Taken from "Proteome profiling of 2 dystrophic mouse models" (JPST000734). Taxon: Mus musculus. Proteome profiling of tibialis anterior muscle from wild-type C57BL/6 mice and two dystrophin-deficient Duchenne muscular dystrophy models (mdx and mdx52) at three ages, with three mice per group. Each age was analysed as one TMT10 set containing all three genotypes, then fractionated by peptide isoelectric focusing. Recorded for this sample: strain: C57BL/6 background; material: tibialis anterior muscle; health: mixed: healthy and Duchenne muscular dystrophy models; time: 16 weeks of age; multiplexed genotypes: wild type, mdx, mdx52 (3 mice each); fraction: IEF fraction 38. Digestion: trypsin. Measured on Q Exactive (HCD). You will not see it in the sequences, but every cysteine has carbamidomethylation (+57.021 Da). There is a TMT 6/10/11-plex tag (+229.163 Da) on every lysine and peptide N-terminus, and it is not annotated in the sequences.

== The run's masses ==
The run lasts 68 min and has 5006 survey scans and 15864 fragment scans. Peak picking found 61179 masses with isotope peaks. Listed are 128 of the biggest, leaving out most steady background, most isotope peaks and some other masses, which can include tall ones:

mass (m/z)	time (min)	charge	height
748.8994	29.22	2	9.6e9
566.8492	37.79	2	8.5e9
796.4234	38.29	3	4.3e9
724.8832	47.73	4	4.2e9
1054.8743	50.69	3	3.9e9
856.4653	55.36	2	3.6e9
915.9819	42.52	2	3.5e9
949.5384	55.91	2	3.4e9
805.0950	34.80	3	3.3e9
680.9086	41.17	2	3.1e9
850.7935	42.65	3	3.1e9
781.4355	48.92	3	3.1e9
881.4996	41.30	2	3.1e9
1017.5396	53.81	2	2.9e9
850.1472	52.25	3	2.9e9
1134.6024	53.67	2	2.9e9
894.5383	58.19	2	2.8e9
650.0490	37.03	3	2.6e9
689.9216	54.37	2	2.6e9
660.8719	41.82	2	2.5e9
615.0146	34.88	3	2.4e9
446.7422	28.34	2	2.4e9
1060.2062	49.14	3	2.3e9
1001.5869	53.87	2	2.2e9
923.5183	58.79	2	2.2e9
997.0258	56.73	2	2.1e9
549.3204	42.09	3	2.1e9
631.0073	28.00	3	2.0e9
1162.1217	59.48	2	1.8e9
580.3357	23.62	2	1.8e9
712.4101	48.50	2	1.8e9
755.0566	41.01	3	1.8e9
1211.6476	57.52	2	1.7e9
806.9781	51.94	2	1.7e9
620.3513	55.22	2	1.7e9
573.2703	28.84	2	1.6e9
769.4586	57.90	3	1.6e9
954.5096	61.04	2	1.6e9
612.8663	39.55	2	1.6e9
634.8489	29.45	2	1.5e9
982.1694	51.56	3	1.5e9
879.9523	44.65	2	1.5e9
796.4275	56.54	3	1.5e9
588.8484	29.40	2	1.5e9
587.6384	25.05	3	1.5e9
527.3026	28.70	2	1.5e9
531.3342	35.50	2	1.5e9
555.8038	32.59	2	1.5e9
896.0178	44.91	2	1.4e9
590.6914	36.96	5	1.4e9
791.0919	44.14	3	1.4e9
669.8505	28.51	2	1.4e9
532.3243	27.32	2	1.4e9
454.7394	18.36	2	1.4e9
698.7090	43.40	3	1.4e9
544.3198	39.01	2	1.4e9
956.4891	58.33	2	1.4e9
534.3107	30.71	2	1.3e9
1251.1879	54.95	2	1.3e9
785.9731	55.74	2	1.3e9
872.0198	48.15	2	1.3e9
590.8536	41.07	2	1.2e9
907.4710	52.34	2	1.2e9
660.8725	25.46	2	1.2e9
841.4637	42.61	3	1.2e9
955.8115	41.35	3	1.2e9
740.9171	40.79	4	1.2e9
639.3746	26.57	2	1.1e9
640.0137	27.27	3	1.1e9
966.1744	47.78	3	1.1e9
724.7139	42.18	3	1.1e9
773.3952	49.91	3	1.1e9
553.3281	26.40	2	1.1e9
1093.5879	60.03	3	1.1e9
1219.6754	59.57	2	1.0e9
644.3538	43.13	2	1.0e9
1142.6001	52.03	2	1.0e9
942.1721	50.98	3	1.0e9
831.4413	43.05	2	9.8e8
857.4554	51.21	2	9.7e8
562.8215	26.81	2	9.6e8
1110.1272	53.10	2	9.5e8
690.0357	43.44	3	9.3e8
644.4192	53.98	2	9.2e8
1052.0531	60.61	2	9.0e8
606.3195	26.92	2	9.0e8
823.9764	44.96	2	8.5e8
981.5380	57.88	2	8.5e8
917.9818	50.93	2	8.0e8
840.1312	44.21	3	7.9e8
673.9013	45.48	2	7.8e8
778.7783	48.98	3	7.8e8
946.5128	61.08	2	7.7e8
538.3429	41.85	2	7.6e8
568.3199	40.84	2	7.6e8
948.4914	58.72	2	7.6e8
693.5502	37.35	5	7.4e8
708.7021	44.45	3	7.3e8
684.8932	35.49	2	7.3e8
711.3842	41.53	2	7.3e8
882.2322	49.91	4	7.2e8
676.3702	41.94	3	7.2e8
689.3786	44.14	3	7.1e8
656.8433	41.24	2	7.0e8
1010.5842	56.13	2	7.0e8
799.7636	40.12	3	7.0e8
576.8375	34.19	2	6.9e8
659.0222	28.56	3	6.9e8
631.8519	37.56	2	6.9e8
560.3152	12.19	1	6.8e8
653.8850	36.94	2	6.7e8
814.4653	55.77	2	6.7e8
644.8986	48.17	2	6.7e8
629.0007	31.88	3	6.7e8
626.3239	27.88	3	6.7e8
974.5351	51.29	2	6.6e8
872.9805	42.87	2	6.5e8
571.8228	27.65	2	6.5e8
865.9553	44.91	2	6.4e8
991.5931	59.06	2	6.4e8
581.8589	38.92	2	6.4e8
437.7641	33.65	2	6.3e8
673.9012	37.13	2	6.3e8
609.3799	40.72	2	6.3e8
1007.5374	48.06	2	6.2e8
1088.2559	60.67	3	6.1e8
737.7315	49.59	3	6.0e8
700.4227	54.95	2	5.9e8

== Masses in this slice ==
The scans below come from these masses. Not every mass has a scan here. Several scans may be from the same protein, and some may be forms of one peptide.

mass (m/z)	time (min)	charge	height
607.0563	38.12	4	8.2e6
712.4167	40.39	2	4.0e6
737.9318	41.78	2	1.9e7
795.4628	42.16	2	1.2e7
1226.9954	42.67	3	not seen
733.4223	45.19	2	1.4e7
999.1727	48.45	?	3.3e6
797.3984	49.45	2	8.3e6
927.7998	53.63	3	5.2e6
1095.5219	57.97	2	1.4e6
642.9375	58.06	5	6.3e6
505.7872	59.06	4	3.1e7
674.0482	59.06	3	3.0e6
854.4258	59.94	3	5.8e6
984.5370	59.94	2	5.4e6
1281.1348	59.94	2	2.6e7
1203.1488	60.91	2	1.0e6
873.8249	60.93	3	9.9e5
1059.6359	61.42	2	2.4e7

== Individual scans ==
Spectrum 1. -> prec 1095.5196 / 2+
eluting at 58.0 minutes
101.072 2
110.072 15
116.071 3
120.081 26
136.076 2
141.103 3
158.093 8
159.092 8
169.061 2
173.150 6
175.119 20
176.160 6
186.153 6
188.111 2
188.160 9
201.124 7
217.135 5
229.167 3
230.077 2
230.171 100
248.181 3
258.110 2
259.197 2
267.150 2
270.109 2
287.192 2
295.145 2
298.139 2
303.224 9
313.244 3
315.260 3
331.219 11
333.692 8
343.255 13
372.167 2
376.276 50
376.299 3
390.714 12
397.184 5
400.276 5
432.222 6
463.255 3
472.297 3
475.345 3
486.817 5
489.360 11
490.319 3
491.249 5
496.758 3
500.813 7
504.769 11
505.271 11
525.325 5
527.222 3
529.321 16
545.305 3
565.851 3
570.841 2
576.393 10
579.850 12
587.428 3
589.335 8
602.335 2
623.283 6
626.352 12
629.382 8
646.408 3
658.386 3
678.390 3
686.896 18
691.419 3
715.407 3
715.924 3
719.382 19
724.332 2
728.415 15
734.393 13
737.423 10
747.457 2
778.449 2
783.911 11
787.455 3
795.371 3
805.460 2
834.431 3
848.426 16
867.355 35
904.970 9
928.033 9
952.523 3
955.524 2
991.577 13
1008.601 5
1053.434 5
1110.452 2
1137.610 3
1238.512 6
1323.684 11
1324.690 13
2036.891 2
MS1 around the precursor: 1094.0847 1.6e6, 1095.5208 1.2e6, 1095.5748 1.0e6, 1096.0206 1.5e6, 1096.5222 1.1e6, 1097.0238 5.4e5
Fragment ions:
y1: 175.119
y3: 432.222
y4: 545.305
y5: 658.386
y6: 805.460
y7: 952.523
y9: 1137.610
y10: 1323.684
b1: 331.219
b2: 491.249
b5: 867.355
b6: 1053.434
b7: 1110.452
b8: 1238.512
y1-NH3: 158.093
y6-H2O: 787.455
a1: 303.224
a2: 463.255
a3: 623.283
internal-WGQ: 372.167
imm. Q: 101.072
imm. F: 120.081
imm. W: 159.092
tag ion: 230.171
y10 iso1: 1324.690
Ranked matches:
- TCCTDWGQFFLIQER [0.99]
Protein: Solute carrier family 37 (glucose-6-phosphate transporter), member 4 (Slc37a4, A0A1L1SUI3)

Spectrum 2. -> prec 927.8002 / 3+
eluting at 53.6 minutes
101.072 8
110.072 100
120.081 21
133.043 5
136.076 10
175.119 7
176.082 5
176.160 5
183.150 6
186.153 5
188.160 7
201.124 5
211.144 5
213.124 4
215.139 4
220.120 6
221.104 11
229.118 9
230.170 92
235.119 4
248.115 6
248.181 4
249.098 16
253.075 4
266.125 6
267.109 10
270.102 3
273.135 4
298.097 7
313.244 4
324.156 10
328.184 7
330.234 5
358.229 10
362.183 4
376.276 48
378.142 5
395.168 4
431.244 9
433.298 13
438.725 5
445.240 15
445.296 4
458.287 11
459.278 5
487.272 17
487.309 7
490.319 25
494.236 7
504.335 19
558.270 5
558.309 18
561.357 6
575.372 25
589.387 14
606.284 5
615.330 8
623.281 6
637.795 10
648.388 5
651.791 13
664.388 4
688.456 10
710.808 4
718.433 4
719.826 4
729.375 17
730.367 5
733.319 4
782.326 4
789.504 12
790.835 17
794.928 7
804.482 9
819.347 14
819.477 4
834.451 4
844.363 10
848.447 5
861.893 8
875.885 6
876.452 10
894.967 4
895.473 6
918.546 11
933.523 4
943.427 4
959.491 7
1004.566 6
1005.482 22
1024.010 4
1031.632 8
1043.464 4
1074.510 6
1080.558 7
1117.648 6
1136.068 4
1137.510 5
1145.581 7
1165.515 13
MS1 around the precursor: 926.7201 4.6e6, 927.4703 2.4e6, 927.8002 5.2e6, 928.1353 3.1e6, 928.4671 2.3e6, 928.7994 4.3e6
Fragment ions:
y1: 376.276
y2: 504.335
y3: 575.372
y4: 688.456
y5: 789.504
y6: 918.546
y7: 1031.632
b1: 358.229
b2: 487.272
b3: 615.330
b4: 729.375
b6: 1005.482
b7: 1165.515
b8++: 651.791
b9++: 733.319
b10++: 790.835
b11++: 819.347
b12++: 875.885
y2-NH3: 487.309
b10-NH3++: 782.326
a1: 330.234
a2: 459.278
internal-TL: 215.139
internal-CH-CO: 270.102
internal-CH: 298.097
imm. Q: 101.072
imm. H: 110.072
imm. F: 120.081
imm. C(cam): 133.043
imm. Y: 136.076
tag ion: 230.170
Ranked matches:
- QEQNFECHYN[Deamidated]GILETLAQK [0.98]
Protein: Fibronectin type III and SPRY domain-containing protein 2 (Fsd2, Q8BZ52)

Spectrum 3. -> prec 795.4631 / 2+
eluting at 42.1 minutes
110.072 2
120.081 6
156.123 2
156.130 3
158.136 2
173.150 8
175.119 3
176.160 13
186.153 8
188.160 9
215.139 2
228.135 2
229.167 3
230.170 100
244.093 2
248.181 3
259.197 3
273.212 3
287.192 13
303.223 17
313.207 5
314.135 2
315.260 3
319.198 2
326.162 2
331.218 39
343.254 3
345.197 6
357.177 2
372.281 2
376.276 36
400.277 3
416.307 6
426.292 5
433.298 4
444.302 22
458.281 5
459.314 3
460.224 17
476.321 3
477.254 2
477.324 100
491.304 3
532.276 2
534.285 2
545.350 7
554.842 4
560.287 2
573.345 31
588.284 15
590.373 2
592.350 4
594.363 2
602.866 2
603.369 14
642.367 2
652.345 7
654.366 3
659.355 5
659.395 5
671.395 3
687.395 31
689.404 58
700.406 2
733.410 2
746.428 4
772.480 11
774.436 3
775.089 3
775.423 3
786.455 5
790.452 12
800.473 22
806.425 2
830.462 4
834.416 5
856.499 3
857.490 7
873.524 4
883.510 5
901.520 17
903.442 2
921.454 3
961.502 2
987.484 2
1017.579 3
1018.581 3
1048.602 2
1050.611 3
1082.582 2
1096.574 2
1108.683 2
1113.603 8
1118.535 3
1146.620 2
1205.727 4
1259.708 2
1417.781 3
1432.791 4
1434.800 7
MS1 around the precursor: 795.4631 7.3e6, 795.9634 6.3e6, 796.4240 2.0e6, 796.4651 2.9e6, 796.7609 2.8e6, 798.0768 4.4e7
Fragment ions:
y1: 376.276
y2: 477.324
y3: 592.350
y4: 689.404
y5: 790.452
y7: 1017.579
y8: 1146.620
y9: 1259.708
b1: 331.218
b2: 444.302
b3: 573.345
b4: 687.395
b5: 800.473
b6: 901.520
b8: 1113.603
y2-H2O: 459.314
y4-H2O: 671.395
b2-H2O: 426.292
b6-H2O: 883.510
b8-NH3: 1096.574
a1: 303.223
a2: 416.307
a3: 545.350
a4: 659.395
a5: 772.480
a6: 873.524
precursor-H2O++: 786.455
internal-LT: 215.139
internal-NL: 228.135
internal-EN: 244.093
internal-TPD: 314.135
internal-LEN: 357.177
tag ion: 230.170
y7 iso1: 1018.581
Ranked matches:
- TLENLTPDTK [0.99]
Protein: Collagen alpha-1(XII) chain (Col12a1, Q60847)

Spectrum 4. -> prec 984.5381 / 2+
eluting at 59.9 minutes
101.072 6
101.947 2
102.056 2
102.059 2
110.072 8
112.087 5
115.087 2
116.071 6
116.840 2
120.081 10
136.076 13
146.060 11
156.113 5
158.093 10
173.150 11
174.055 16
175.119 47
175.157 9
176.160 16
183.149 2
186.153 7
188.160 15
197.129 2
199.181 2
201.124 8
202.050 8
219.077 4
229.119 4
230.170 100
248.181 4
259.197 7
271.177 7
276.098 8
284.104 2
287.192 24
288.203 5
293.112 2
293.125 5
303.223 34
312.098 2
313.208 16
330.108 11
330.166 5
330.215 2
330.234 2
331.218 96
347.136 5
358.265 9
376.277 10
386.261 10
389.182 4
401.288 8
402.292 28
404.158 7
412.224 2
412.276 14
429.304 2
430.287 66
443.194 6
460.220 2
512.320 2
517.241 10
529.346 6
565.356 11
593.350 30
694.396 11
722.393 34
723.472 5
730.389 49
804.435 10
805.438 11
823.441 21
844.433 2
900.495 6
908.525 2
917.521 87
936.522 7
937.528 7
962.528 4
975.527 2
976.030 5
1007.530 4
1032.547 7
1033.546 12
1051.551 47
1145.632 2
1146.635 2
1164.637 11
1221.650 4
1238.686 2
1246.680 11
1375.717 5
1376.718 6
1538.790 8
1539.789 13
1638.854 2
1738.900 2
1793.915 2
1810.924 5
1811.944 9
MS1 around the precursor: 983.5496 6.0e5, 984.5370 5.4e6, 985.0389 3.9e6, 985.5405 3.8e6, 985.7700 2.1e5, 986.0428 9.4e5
Fragment ions:
y1: 175.119
y2: 288.203
y3: 401.288
y4: 529.346
y6: 804.435
y7: 917.521
y8: 1032.547
y9: 1145.632
y10: 1246.680
y11: 1375.717
y12: 1538.790
b1: 331.218
b2: 430.287
b3: 593.350
b4: 722.393
b5: 823.441
b6: 936.522
b7: 1051.551
b8: 1164.637
b9: 1221.650
y1-NH3: 158.093
y2-NH3: 271.177
y4-NH3: 512.320
y5-NH3: 730.389
y7-NH3: 900.495
b2-H2O: 412.276
b7-H2O: 1033.546
b8-H2O: 1146.635
a1: 303.223
a2: 402.292
a3: 565.356
a4: 694.396
a6: 908.525
precursor-H2O++: 975.527
precursor-NH3++: 976.030
internal-LD-CO: 201.124
internal-LD: 229.119
internal-GW[Dioxidation]: 276.098
internal-YE: 293.112
internal-TLD: 330.166
internal-W[Dioxidation]Q: 347.136
internal-IGW[Dioxidation]: 389.182
internal-GW[Dioxidation]Q: 404.158
internal-W[Dioxidation]QL: 460.220
internal-IGW[Dioxidation]Q: 517.241
imm. Q: 101.072
imm. E: 102.056
imm. R-NH3: 112.087
imm. Y: 136.076
tag ion: 230.170
b6 iso1: 937.528
y11 iso1: 1376.718
y12 iso1: 1539.789
Ranked matches:
- TVYETLDIGW[Dioxidation]QLLR [0.90]
Protein: V-type proton ATPase subunit B, brain isoform (Atp6v1b2, P62814)

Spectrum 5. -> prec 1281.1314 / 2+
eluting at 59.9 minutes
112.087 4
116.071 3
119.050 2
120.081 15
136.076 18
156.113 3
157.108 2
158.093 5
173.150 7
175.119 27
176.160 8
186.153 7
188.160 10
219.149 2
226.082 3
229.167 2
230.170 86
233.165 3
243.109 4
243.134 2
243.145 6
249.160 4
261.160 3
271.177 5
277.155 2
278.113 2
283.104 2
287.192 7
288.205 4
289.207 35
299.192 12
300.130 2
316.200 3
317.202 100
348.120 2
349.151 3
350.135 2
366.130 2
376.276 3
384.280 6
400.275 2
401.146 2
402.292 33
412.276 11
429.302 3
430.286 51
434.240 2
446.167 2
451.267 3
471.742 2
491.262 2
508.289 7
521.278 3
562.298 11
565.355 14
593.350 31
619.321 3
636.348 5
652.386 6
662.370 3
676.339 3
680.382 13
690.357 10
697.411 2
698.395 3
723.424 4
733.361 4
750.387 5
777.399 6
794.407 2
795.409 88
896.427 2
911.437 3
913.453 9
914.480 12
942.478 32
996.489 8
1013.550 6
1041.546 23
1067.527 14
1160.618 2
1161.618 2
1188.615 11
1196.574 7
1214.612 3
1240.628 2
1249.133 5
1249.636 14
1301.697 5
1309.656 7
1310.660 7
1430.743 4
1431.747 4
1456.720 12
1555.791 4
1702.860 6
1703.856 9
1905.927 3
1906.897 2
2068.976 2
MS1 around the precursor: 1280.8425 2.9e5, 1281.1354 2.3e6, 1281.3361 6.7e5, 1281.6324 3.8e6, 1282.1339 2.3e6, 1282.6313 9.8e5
Fragment ions:
y1: 175.119
y2: 288.205
y3: 451.267
y4: 508.289
y5: 636.348
y6: 750.387
y7: 913.453
b1: 317.202
b2: 430.286
b3: 593.350
b4: 680.382
b5: 795.409
b6: 942.478
b7: 1041.546
b8: 1188.615
b9: 1301.697
b10: 1430.743
y1-H2O: 157.108
y1-NH3: 158.093
y2-NH3: 271.177
y3-NH3: 434.240
y4-NH3: 491.262
y5-NH3: 619.321
y6-NH3: 733.361
y7-NH3: 896.427
y8-CH4SO: 996.489
y9-CH4SO: 1067.527
y10-CH4SO: 1196.574
y11-CH4SO: 1309.656
y12-CH4SO: 1456.720
y13-CH4SO: 1555.791
y14-CH4SO: 1702.860
b2-H2O: 412.276
b4-H2O: 662.370
b5-H2O: 777.399
a1: 289.207
a2: 402.292
a3: 565.355
a4: 652.386
a6: 914.480
a7: 1013.550
a8: 1160.618
precursor-CH4SO++: 1249.133
internal-FL-CO: 233.165
internal-NQ: 243.109
internal-LE: 243.134
internal-IY-CO: 249.160
internal-FL: 261.160
internal-IY: 277.155
internal-YN: 278.113
internal-NQG: 300.130
internal-EAM[Oxidation]: 348.120
internal-QGY: 349.151
internal-SDF: 350.135
internal-YSD: 366.130
imm. R-NH3: 112.087
imm. F: 120.081
imm. Y: 136.076
tag ion: 230.170
a8 iso1: 1161.618
precursor-CH4SO++ iso1: 1249.636
y11-CH4SO iso1: 1310.660
b10 iso1: 1431.747
y14-CH4SO iso1: 1703.856
Ranked matches:
- SIYSDFVFLEAM[Oxidation]YNQGYIR [0.99]
Protein: NADH dehydrogenase [ubiquinone] 1 alpha subcomplex subunit 10, mitochondrial (Ndufa10, Q99LC3)

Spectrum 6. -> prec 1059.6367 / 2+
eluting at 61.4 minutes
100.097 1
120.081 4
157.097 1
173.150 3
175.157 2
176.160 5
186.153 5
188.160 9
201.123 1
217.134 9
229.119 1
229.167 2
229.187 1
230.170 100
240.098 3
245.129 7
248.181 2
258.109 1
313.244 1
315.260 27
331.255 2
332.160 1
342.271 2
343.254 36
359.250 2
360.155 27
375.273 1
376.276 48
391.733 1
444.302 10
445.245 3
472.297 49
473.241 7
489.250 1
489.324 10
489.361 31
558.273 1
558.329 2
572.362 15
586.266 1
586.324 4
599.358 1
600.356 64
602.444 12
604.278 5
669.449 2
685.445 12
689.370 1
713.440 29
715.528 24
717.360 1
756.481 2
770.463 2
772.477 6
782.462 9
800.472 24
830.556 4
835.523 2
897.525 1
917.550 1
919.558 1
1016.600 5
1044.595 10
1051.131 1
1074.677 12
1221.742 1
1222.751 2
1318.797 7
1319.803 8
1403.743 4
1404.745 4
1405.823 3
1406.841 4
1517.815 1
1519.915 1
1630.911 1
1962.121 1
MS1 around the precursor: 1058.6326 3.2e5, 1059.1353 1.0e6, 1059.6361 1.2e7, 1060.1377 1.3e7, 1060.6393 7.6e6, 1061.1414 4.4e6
Fragment ions:
y1: 376.276
y2: 489.361
y3: 602.444
y4: 715.528
y5: 830.556
y7: 1074.677
y8: 1221.742
y9: 1318.797
y10: 1405.823
b1: 343.254
b2: 472.297
b3: 600.356
b4: 713.440
b5: 800.472
b6: 897.525
b7: 1044.595
b10: 1403.743
y1-NH3: 359.250
b5-H2O: 782.462
a1: 315.260
a2: 444.302
a3: 572.362
a4: 685.445
a5: 772.477
a7: 1016.600
precursor-NH3++: 1051.131
internal-LS: 201.123
internal-PF-CO: 217.134
internal-DL: 229.119
internal-EQ-H2O: 240.098
internal-PF: 245.129
internal-EQ: 258.109
internal-SPF: 332.160
internal-PFD: 360.155
internal-LSPF: 445.245
internal-PFDL: 473.241
internal-PFPF: 489.250
internal-PFDLL: 586.324
internal-PFPFD: 604.278
internal-PFPFDL: 717.360
imm. F: 120.081
tag ion: 230.170
y8 iso1: 1222.751
y9 iso1: 1319.803
b10 iso1: 1404.745
Ranked matches:
- IEQLSPFPFDLLLK [0.99]
Protein: 2-oxoglutarate dehydrogenase complex component E1 (Ogdh, Q60597)

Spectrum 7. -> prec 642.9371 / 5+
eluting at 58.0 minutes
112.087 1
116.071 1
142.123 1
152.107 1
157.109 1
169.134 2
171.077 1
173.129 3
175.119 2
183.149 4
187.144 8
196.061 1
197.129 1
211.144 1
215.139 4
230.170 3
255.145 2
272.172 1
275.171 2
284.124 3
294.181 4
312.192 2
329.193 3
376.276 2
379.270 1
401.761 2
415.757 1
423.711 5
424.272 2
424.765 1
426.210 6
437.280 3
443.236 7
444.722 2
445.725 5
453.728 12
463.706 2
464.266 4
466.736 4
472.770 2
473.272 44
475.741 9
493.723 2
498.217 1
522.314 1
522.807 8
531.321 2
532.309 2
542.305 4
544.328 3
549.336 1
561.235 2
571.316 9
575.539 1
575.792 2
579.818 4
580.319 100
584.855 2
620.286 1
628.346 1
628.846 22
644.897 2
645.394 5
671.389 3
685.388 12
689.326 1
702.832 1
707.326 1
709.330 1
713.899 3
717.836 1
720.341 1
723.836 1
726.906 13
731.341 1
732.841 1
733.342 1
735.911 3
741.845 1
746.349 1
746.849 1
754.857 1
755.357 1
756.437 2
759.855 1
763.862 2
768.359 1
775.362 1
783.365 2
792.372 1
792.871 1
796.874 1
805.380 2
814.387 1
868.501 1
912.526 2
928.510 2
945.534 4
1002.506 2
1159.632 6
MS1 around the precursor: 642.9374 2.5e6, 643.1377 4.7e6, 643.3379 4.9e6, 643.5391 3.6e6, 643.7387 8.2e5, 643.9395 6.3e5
Fragment ions:
y1: 175.119
y2: 272.172
y3: 329.193
y4: 443.236
y5: 542.305
y7: 756.437
y9: 912.526
y12++: 620.286
y14++: 720.341
y15++: 763.862
y16++: 814.387
b2: 549.336
b2++: 275.171
b5++: 415.757
b6: 945.534
b6++: 473.272
b7++: 522.807
b8: 1159.632
b8++: 580.319
b9++: 628.846
b10++: 685.388
b11++: 735.911
y1-H2O: 157.109
y2-NH3: 255.145
y4-NH3: 426.210
y15-H2O++: 754.857
y16-H2O++: 805.380
b2-H2O: 531.321
b2-NH3: 532.309
b3-NH3: 645.394
b6-NH3: 928.510
b6-H2O++: 464.266
b8-H2O++: 571.316
b11-H2O++: 726.906
internal-IP-CO: 183.149
internal-LT-CO: 187.144
internal-LT-H2O: 197.129
internal-IP: 211.144
internal-LT: 215.139
internal-PAD: 284.124
internal-PLT-H2O: 294.181
internal-PLT: 312.192
internal-PADVD: 498.217
imm. R-NH3: 112.087
tag ion: 230.170
y15-H2O++ iso1: 755.357
Ranked matches:
- YRIPADVDPLTITSSLSSDGVLTVNGPR and a calcium ion in place of two protons (+37.947 Da), position not fixed by the fragments [0.90]
Protein: Alpha-crystallin B chain (Cryab, P23927)

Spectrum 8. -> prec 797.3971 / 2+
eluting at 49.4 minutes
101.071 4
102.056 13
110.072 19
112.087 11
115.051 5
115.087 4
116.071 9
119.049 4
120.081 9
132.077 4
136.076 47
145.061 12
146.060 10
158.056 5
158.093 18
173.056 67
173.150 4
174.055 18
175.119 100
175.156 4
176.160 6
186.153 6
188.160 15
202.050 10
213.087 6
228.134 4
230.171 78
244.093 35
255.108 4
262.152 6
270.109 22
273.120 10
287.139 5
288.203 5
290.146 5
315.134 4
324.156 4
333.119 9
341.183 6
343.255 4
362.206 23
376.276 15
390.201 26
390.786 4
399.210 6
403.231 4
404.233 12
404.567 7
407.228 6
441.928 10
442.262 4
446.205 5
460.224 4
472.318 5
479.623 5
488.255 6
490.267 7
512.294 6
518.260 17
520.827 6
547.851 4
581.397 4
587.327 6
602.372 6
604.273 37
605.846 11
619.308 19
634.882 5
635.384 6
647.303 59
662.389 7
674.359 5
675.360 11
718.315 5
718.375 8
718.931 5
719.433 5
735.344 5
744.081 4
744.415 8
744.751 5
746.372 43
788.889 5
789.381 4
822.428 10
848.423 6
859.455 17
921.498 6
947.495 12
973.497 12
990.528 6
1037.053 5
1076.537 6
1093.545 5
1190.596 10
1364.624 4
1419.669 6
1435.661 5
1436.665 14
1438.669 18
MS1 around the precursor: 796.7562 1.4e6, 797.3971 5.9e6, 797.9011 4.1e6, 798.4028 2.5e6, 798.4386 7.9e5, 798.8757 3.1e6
Fragment ions:
y1: 175.119
y2: 290.146
y3: 403.231
y5: 735.344
y6: 848.423
y7: 947.495
y8: 1076.537
b1: 390.201
b2: 518.260
b3: 647.303
b4: 746.372
b5: 859.455
b6: 973.497
b9: 1419.669
y1-NH3: 158.093
y2-NH3: 273.120
y4-NH3: 604.273
y5-NH3: 718.315
a1: 362.206
a2: 490.267
a3: 619.308
a4: 718.375
precursor-NH3++: 788.889
internal-INW[Dioxidation]: 446.205
imm. Q: 101.071
imm. E: 102.056
imm. R-NH3: 112.087
tag ion: 230.171
Ranked matches:
- CQEVINW[Dioxidation]LDR [0.90]
Protein: Heat shock-related 70 kDa protein 2 (Hspa2, P17156)

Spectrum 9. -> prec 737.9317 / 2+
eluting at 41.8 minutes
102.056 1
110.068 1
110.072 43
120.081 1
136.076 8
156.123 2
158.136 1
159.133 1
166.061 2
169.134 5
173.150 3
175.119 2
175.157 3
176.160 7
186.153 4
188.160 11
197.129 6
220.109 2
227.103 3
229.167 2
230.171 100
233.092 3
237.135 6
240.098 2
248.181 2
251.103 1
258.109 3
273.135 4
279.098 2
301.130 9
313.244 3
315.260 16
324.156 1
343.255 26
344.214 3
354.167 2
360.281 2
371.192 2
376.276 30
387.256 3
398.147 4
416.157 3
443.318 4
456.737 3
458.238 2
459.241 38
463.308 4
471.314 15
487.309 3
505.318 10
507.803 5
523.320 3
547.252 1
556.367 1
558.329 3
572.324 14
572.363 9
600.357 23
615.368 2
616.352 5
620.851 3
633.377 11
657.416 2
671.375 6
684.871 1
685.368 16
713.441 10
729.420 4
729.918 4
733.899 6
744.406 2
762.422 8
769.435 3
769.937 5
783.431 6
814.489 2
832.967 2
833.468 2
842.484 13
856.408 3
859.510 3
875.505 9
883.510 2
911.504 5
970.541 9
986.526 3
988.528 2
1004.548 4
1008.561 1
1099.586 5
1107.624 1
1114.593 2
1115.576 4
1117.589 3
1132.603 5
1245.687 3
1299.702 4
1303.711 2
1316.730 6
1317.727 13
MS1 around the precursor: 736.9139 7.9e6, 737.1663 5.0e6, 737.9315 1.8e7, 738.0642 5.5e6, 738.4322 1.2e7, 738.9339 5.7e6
Fragment ions:
y1: 376.276
y2: 505.318
y3: 633.377
y4: 762.422
y5: 875.505
y6: 1004.548
y7: 1132.603
b1: 343.255
b2: 471.314
b3: 600.357
b4: 713.441
b5: 842.484
b6: 970.541
b7: 1099.586
y2-H2O: 487.309
y3-H2O: 615.368
y3-NH3: 616.352
y4-H2O: 744.406
y7-H2O: 1114.593
y7-NH3: 1115.576
a1: 315.260
a2: 443.318
a3: 572.363
a5: 814.489
precursor-NH3++: 729.420
internal-QEL: 371.192
imm. E: 102.056
tag ion: 230.171
precursor-NH3++ iso1: 729.918
Ranked matches:
- LQELEQEK [0.99]
Protein: LIM domain only 7 (Lmo7, A0AAQ4VMW3)

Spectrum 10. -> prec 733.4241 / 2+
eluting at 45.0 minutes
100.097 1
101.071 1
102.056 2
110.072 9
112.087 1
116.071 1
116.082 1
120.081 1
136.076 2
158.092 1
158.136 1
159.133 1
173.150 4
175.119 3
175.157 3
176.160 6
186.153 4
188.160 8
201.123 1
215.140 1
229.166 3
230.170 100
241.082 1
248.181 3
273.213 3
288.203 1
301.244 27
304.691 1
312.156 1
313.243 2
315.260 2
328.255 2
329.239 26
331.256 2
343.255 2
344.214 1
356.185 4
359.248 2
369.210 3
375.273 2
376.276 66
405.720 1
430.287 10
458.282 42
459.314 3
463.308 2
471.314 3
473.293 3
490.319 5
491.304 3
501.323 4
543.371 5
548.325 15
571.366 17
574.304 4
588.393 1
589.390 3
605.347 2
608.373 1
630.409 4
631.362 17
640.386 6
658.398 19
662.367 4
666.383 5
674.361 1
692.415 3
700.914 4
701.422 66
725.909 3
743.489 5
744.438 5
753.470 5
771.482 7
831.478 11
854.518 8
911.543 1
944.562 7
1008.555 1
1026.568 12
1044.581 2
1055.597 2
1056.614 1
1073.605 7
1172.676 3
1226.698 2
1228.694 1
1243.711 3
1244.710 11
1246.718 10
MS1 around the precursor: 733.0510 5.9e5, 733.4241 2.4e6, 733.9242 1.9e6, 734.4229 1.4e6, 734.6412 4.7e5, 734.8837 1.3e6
Fragment ions:
y1: 376.276
y2: 491.304
y3: 548.325
y7: 1008.555
b1: 329.239
b2: 458.282
b3: 571.366
b4: 658.398
b5: 771.482
y1-NH3: 359.248
y2-H2O: 473.293
y4-CH4SO: 631.362
y6-CH4SO: 831.478
y7-CH4SO: 944.562
y8-CH4SO: 1073.605
b4-H2O: 640.386
b5-H2O: 753.470
b6-CH4SO: 854.518
b7-CH4SO: 911.543
b8-CH4SO: 1026.568
a1: 301.244
a2: 430.287
a3: 543.371
a5: 743.489
precursor-CH4SO++: 701.422
imm. E: 102.056
tag ion: 230.170
Ranked matches:
- VELSLM[Oxidation]GDK [0.99]
Protein: A-kinase anchor protein 1, mitochondrial (Akap1, O08715)

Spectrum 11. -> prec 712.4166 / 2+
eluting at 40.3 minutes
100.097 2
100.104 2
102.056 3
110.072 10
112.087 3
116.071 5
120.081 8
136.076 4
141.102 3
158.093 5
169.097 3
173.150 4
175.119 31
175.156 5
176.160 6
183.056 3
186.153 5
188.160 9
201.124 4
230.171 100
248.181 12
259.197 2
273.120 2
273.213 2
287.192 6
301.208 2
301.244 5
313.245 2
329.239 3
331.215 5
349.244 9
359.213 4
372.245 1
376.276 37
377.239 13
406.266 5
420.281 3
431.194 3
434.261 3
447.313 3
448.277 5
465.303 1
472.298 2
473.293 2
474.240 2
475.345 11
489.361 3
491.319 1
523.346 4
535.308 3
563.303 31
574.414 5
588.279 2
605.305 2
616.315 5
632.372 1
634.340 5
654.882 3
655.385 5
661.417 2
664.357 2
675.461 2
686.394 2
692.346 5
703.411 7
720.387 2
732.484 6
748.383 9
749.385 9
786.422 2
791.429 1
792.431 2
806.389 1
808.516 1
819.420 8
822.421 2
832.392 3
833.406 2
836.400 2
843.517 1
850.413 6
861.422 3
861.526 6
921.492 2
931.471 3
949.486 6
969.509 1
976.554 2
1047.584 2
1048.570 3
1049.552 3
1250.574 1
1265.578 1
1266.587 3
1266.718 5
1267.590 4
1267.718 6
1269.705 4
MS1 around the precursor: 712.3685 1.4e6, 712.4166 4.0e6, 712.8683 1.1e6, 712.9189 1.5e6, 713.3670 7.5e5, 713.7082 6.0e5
Fragment ions:
y1: 376.276
y2: 475.345
y3: 574.414
y4: 675.461
y5: 732.484
y6: 861.526
y7: 976.554
y8: 1047.584
b1: 377.239
b2: 448.277
b3: 563.303
b4: 692.346
b6: 850.413
b7: 949.486
y6-H2O: 843.517
b7-H2O: 931.471
a1: 349.244
a2: 420.281
a3: 535.308
a6: 822.421
a7: 921.492
precursor-H2O++: 703.411
imm. E: 102.056
imm. F: 120.081
tag ion: 230.171
Ranked matches:
- FADEGTVVK [0.99]
Protein: Putative E3 ubiquitin-protein ligase UBR7 (Ubr7, Q8BU04)

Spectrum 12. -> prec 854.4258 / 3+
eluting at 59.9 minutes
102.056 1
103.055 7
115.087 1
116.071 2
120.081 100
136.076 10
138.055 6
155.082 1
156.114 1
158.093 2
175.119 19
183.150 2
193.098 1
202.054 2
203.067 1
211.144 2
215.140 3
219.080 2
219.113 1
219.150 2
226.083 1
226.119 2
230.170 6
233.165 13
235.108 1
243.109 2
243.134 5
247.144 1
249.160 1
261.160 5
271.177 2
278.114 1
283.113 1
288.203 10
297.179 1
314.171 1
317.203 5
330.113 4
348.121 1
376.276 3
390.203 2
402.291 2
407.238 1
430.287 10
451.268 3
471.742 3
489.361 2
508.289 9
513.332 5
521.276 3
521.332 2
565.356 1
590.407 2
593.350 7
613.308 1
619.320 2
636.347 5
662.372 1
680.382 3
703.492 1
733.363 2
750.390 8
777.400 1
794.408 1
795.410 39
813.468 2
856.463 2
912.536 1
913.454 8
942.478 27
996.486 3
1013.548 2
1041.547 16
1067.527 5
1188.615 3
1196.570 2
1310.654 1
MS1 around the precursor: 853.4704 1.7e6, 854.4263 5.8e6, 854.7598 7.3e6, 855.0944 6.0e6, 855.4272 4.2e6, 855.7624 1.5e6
Same neutral mass as scan 5, at another charge and at about the same time. The peaks in common include that scan's b8, y1, y2, y3, y4, y5, y6 and y7.
Fragment ions:
y1: 175.119
y2: 288.203
y3: 451.268
y4: 508.289
y5: 636.347
y6: 750.390
y7: 913.454
b1: 317.203
b2: 430.287
b3: 593.350
b4: 680.382
b5: 795.410
b6: 942.478
b7: 1041.547
b8: 1188.615
y1-NH3: 158.093
y2-NH3: 271.177
y5-NH3: 619.320
y6-NH3: 733.363
y8-CH4SO: 996.486
y9-CH4SO: 1067.527
y10-CH4SO: 1196.570
b4-H2O: 662.372
b5-H2O: 777.400
a2: 402.291
a3: 565.356
a7: 1013.548
internal-SD: 203.067
internal-LE-CO: 215.140
internal-AM[Oxidation]: 219.080
internal-FV-CO: 219.150
internal-FL-CO: 233.165
internal-NQ: 243.109
internal-LE: 243.134
internal-FV: 247.144
internal-FL: 261.160
internal-YN: 278.114
internal-LEA: 314.171
internal-EAM[Oxidation]-H2O: 330.113
internal-EAM[Oxidation]: 348.121
internal-FLE: 390.203
imm. E: 102.056
imm. F: 120.081
imm. Y: 136.076
tag ion: 230.170
Ranked matches:
- SIYSDFVFLEAM[Oxidation]YNQGYIR [0.99]
Protein: NADH dehydrogenase [ubiquinone] 1 alpha subcomplex subunit 10, mitochondrial (Ndufa10, Q99LC3)

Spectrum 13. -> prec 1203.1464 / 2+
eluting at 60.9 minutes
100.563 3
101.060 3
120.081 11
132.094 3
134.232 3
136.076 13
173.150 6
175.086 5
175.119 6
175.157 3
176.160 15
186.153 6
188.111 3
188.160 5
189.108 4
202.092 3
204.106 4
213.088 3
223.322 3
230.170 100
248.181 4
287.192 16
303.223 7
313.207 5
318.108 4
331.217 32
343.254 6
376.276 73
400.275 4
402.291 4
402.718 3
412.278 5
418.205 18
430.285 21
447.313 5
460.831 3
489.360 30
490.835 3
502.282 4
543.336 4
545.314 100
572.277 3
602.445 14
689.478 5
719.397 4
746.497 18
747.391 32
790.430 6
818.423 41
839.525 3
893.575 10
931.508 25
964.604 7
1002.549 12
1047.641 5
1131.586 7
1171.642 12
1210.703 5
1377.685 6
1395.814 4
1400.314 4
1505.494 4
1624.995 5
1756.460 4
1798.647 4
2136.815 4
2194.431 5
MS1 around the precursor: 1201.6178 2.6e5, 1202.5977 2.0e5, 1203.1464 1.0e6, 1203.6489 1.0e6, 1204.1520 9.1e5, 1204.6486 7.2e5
Fragment ions:
y1: 376.276
y2: 489.360
y3: 602.445
y4: 689.478
y5: 746.497
y6: 893.575
y7: 964.604
b1: 331.217
b2: 430.285
b3: 545.314
b4: 747.391
b5: 818.423
b6: 931.508
b7: 1002.549
b8: 1131.586
y8-CH4SO: 1047.641
y9-CH4SO: 1210.703
b2-H2O: 412.278
b10-CH4SO: 1377.685
a1: 303.223
a2: 402.291
a4: 719.397
a5: 790.430
internal-DW[Oxidation]: 318.108
imm. F: 120.081
imm. Y: 136.076
tag ion: 230.170
Ranked matches:
- TVDW[Oxidation]ALAEYM[Oxidation]AFGSLLK [0.90]
Protein: 2-oxoglutarate dehydrogenase complex component E1 (Ogdh, Q60597)

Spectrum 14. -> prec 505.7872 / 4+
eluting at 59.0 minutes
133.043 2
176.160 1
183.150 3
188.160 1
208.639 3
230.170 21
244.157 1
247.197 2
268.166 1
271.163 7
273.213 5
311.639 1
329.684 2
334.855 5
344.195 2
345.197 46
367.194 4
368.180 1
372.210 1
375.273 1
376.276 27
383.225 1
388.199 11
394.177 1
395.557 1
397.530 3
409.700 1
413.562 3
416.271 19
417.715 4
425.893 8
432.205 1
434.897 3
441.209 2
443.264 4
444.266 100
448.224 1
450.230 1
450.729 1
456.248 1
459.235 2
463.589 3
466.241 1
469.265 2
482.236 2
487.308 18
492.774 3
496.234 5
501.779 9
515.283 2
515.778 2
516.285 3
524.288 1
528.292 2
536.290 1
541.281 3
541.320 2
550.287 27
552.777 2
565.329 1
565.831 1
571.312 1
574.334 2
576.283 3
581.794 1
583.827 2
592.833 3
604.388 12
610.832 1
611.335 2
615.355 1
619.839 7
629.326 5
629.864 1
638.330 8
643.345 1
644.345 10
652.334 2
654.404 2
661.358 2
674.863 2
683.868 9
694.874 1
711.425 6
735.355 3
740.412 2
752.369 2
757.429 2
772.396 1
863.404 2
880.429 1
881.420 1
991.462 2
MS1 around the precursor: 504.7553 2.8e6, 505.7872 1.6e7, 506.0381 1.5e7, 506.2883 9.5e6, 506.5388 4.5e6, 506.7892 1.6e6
Fragment ions:
y1: 376.276
y7++: 571.312
y8++: 619.839
y10++: 683.868
y11++: 740.412
b1: 345.197
b2: 444.266
b3: 541.320
b4: 654.404
b5: 711.425
y8-H2O++: 610.832
y10-H2O++: 674.863
a2: 416.271
internal-PLG: 268.166
imm. C(cam): 133.043
tag ion: 230.170
Ranked matches:
- DVPLGAPLCIIVEK + a calcium ion in place of two protons (+37.947 Da) (site open) [0.90]
Protein: Dihydrolipoyllysine-residue acetyltransferase component of pyruvate dehydrogenase complex, mitochondrial (Dlat, Q8BMF4)

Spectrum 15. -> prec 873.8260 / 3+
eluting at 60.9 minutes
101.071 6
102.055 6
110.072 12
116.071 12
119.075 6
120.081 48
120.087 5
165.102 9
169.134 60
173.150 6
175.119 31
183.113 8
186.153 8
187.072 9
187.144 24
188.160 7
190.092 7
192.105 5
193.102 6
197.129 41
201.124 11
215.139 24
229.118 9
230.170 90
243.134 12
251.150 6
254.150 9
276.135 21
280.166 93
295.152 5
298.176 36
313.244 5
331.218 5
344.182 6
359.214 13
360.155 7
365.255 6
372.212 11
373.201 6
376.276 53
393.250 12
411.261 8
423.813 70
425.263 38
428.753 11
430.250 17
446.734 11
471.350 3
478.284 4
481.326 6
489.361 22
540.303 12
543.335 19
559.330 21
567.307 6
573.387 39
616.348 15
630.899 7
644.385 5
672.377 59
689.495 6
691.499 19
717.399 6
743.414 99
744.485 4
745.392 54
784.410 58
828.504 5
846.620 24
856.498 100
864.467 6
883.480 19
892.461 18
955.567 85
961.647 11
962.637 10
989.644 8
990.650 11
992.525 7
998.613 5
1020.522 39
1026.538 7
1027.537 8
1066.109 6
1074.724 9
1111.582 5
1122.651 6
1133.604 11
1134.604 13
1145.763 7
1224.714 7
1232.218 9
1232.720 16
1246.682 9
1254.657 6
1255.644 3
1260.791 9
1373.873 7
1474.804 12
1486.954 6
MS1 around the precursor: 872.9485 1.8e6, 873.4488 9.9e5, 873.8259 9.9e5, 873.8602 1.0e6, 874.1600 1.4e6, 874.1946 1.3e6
Fragment ions:
y1: 175.119
y3: 425.263
y5++: 344.182
y6: 784.410
y7: 883.480
y8: 1026.538
y10: 1254.657
b1: 359.214
b2: 430.250
b3: 543.335
b4: 672.377
b5: 743.414
b6: 856.498
b7: 955.567
y2-NH3: 295.152
a1: 331.218
a4: 644.385
a6: 828.504
internal-PVT-H2O: 280.166
internal-PVT: 298.176
internal-PFD: 360.155
internal-PVTI: 411.261
internal-PVTIE: 540.303
imm. E: 102.055
imm. H: 110.072
imm. F: 120.081
tag ion: 230.170
y8 iso1: 1027.537
Ranked matches:
- EALEALVPVTIEVE[Methyl]VPFDLHR [0.65]
- EALEALVPVTIE[Methyl]VEVPFDLHR [0.25]
Same sequence; the site is what is uncertain.
Protein: Vigilin (Hdlbp, Q8VDJ3)

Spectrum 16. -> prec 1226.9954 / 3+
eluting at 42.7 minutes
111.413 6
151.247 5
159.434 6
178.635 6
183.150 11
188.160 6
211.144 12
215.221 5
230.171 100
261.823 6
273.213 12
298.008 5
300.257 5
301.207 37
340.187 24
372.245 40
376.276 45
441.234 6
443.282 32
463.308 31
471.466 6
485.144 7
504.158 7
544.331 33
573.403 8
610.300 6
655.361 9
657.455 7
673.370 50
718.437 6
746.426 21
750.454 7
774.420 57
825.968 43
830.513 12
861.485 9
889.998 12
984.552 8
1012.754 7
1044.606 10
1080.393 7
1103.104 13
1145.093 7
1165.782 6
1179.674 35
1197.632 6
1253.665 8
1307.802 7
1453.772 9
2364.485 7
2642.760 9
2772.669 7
Fragment ions:
y1: 376.276
y2: 463.308
y5: 750.454
y11++: 825.968
y12++: 861.485
y13++: 889.998
y17++: 1103.104
b1: 301.207
b2: 372.245
b3: 443.282
b4: 544.331
b5: 673.370
b6: 774.420
b8: 984.552
b5-H2O: 655.361
a1: 273.213
a6: 746.426
internal-PI-CO: 183.150
internal-PI: 211.144
internal-PIE: 340.187
internal-ETPI: 441.234
tag ion: 230.171
Ranked matches:
- AAATETPIETSTAPSLEGAPKETSETSVSK picked at isotope +1 [0.90]
Protein: Nascent polypeptide-associated complex subunit alpha, muscle-specific form (Naca, P70670)

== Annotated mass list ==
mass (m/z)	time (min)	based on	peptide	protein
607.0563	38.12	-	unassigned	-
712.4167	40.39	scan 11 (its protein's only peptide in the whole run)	FADEGTVVK	Ubr7 (rests on one peptide)
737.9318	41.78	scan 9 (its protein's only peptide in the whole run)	LQELEQEK	Lmo7 (rests on one peptide)
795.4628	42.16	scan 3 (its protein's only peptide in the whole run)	TLENLTPDTK	Col12a1 (rests on one peptide)
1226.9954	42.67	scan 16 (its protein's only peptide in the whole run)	AAATETPIETSTAPSLEGAPKETSETSVSK picked at isotope +1	Naca (rests on one peptide)
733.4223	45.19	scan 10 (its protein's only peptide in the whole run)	VELSLM[Oxidation]GDK	Akap1 (rests on one peptide)
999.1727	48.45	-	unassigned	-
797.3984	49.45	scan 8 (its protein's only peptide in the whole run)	CQEVINW[Dioxidation]LDR	Hspa2 (rests on one peptide)
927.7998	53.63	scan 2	QEQNFECHYN[Deamidated]GILETLAQK	Fsd2
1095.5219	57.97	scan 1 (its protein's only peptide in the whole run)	TCCTDWGQFFLIQER	Slc37a4 (rests on one peptide)
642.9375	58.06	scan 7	YRIPADVDPLTITSSLSSDGVLTVNGPR with a calcium ion in place of two protons (+37.947 Da) (unlocalised)	Cryab
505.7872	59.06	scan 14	DVPLGAPLCIIVEK and a calcium ion in place of two protons (+37.947 Da), position not fixed by the fragments	Dlat
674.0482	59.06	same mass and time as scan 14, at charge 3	DVPLGAPLCIIVEK + a calcium ion in place of two protons (+37.947 Da) (site open)	Dlat
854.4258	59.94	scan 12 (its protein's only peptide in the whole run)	SIYSDFVFLEAM[Oxidation]YNQGYIR	Ndufa10 (rests on one peptide)
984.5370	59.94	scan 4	TVYETLDIGW[Dioxidation]QLLR	Atp6v1b2
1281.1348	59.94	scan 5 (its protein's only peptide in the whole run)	SIYSDFVFLEAM[Oxidation]YNQGYIR	Ndufa10 (rests on one peptide)
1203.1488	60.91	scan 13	TVDW[Oxidation]ALAEYM[Oxidation]AFGSLLK	Ogdh
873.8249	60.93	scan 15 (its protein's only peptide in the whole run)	EALEALVPVTIEVE[Methyl]VPFDLHR (site uncertain)	Hdlbp (rests on one peptide)
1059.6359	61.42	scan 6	IEQLSPFPFDLLLK	Ogdh

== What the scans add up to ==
- Scans 6 and 13: 2 peptides of 2-oxoglutarate dehydrogenase complex component E1 (Ogdh, Q60597). These scans cover residues 650-666 and 930-943 of its 1023 residues.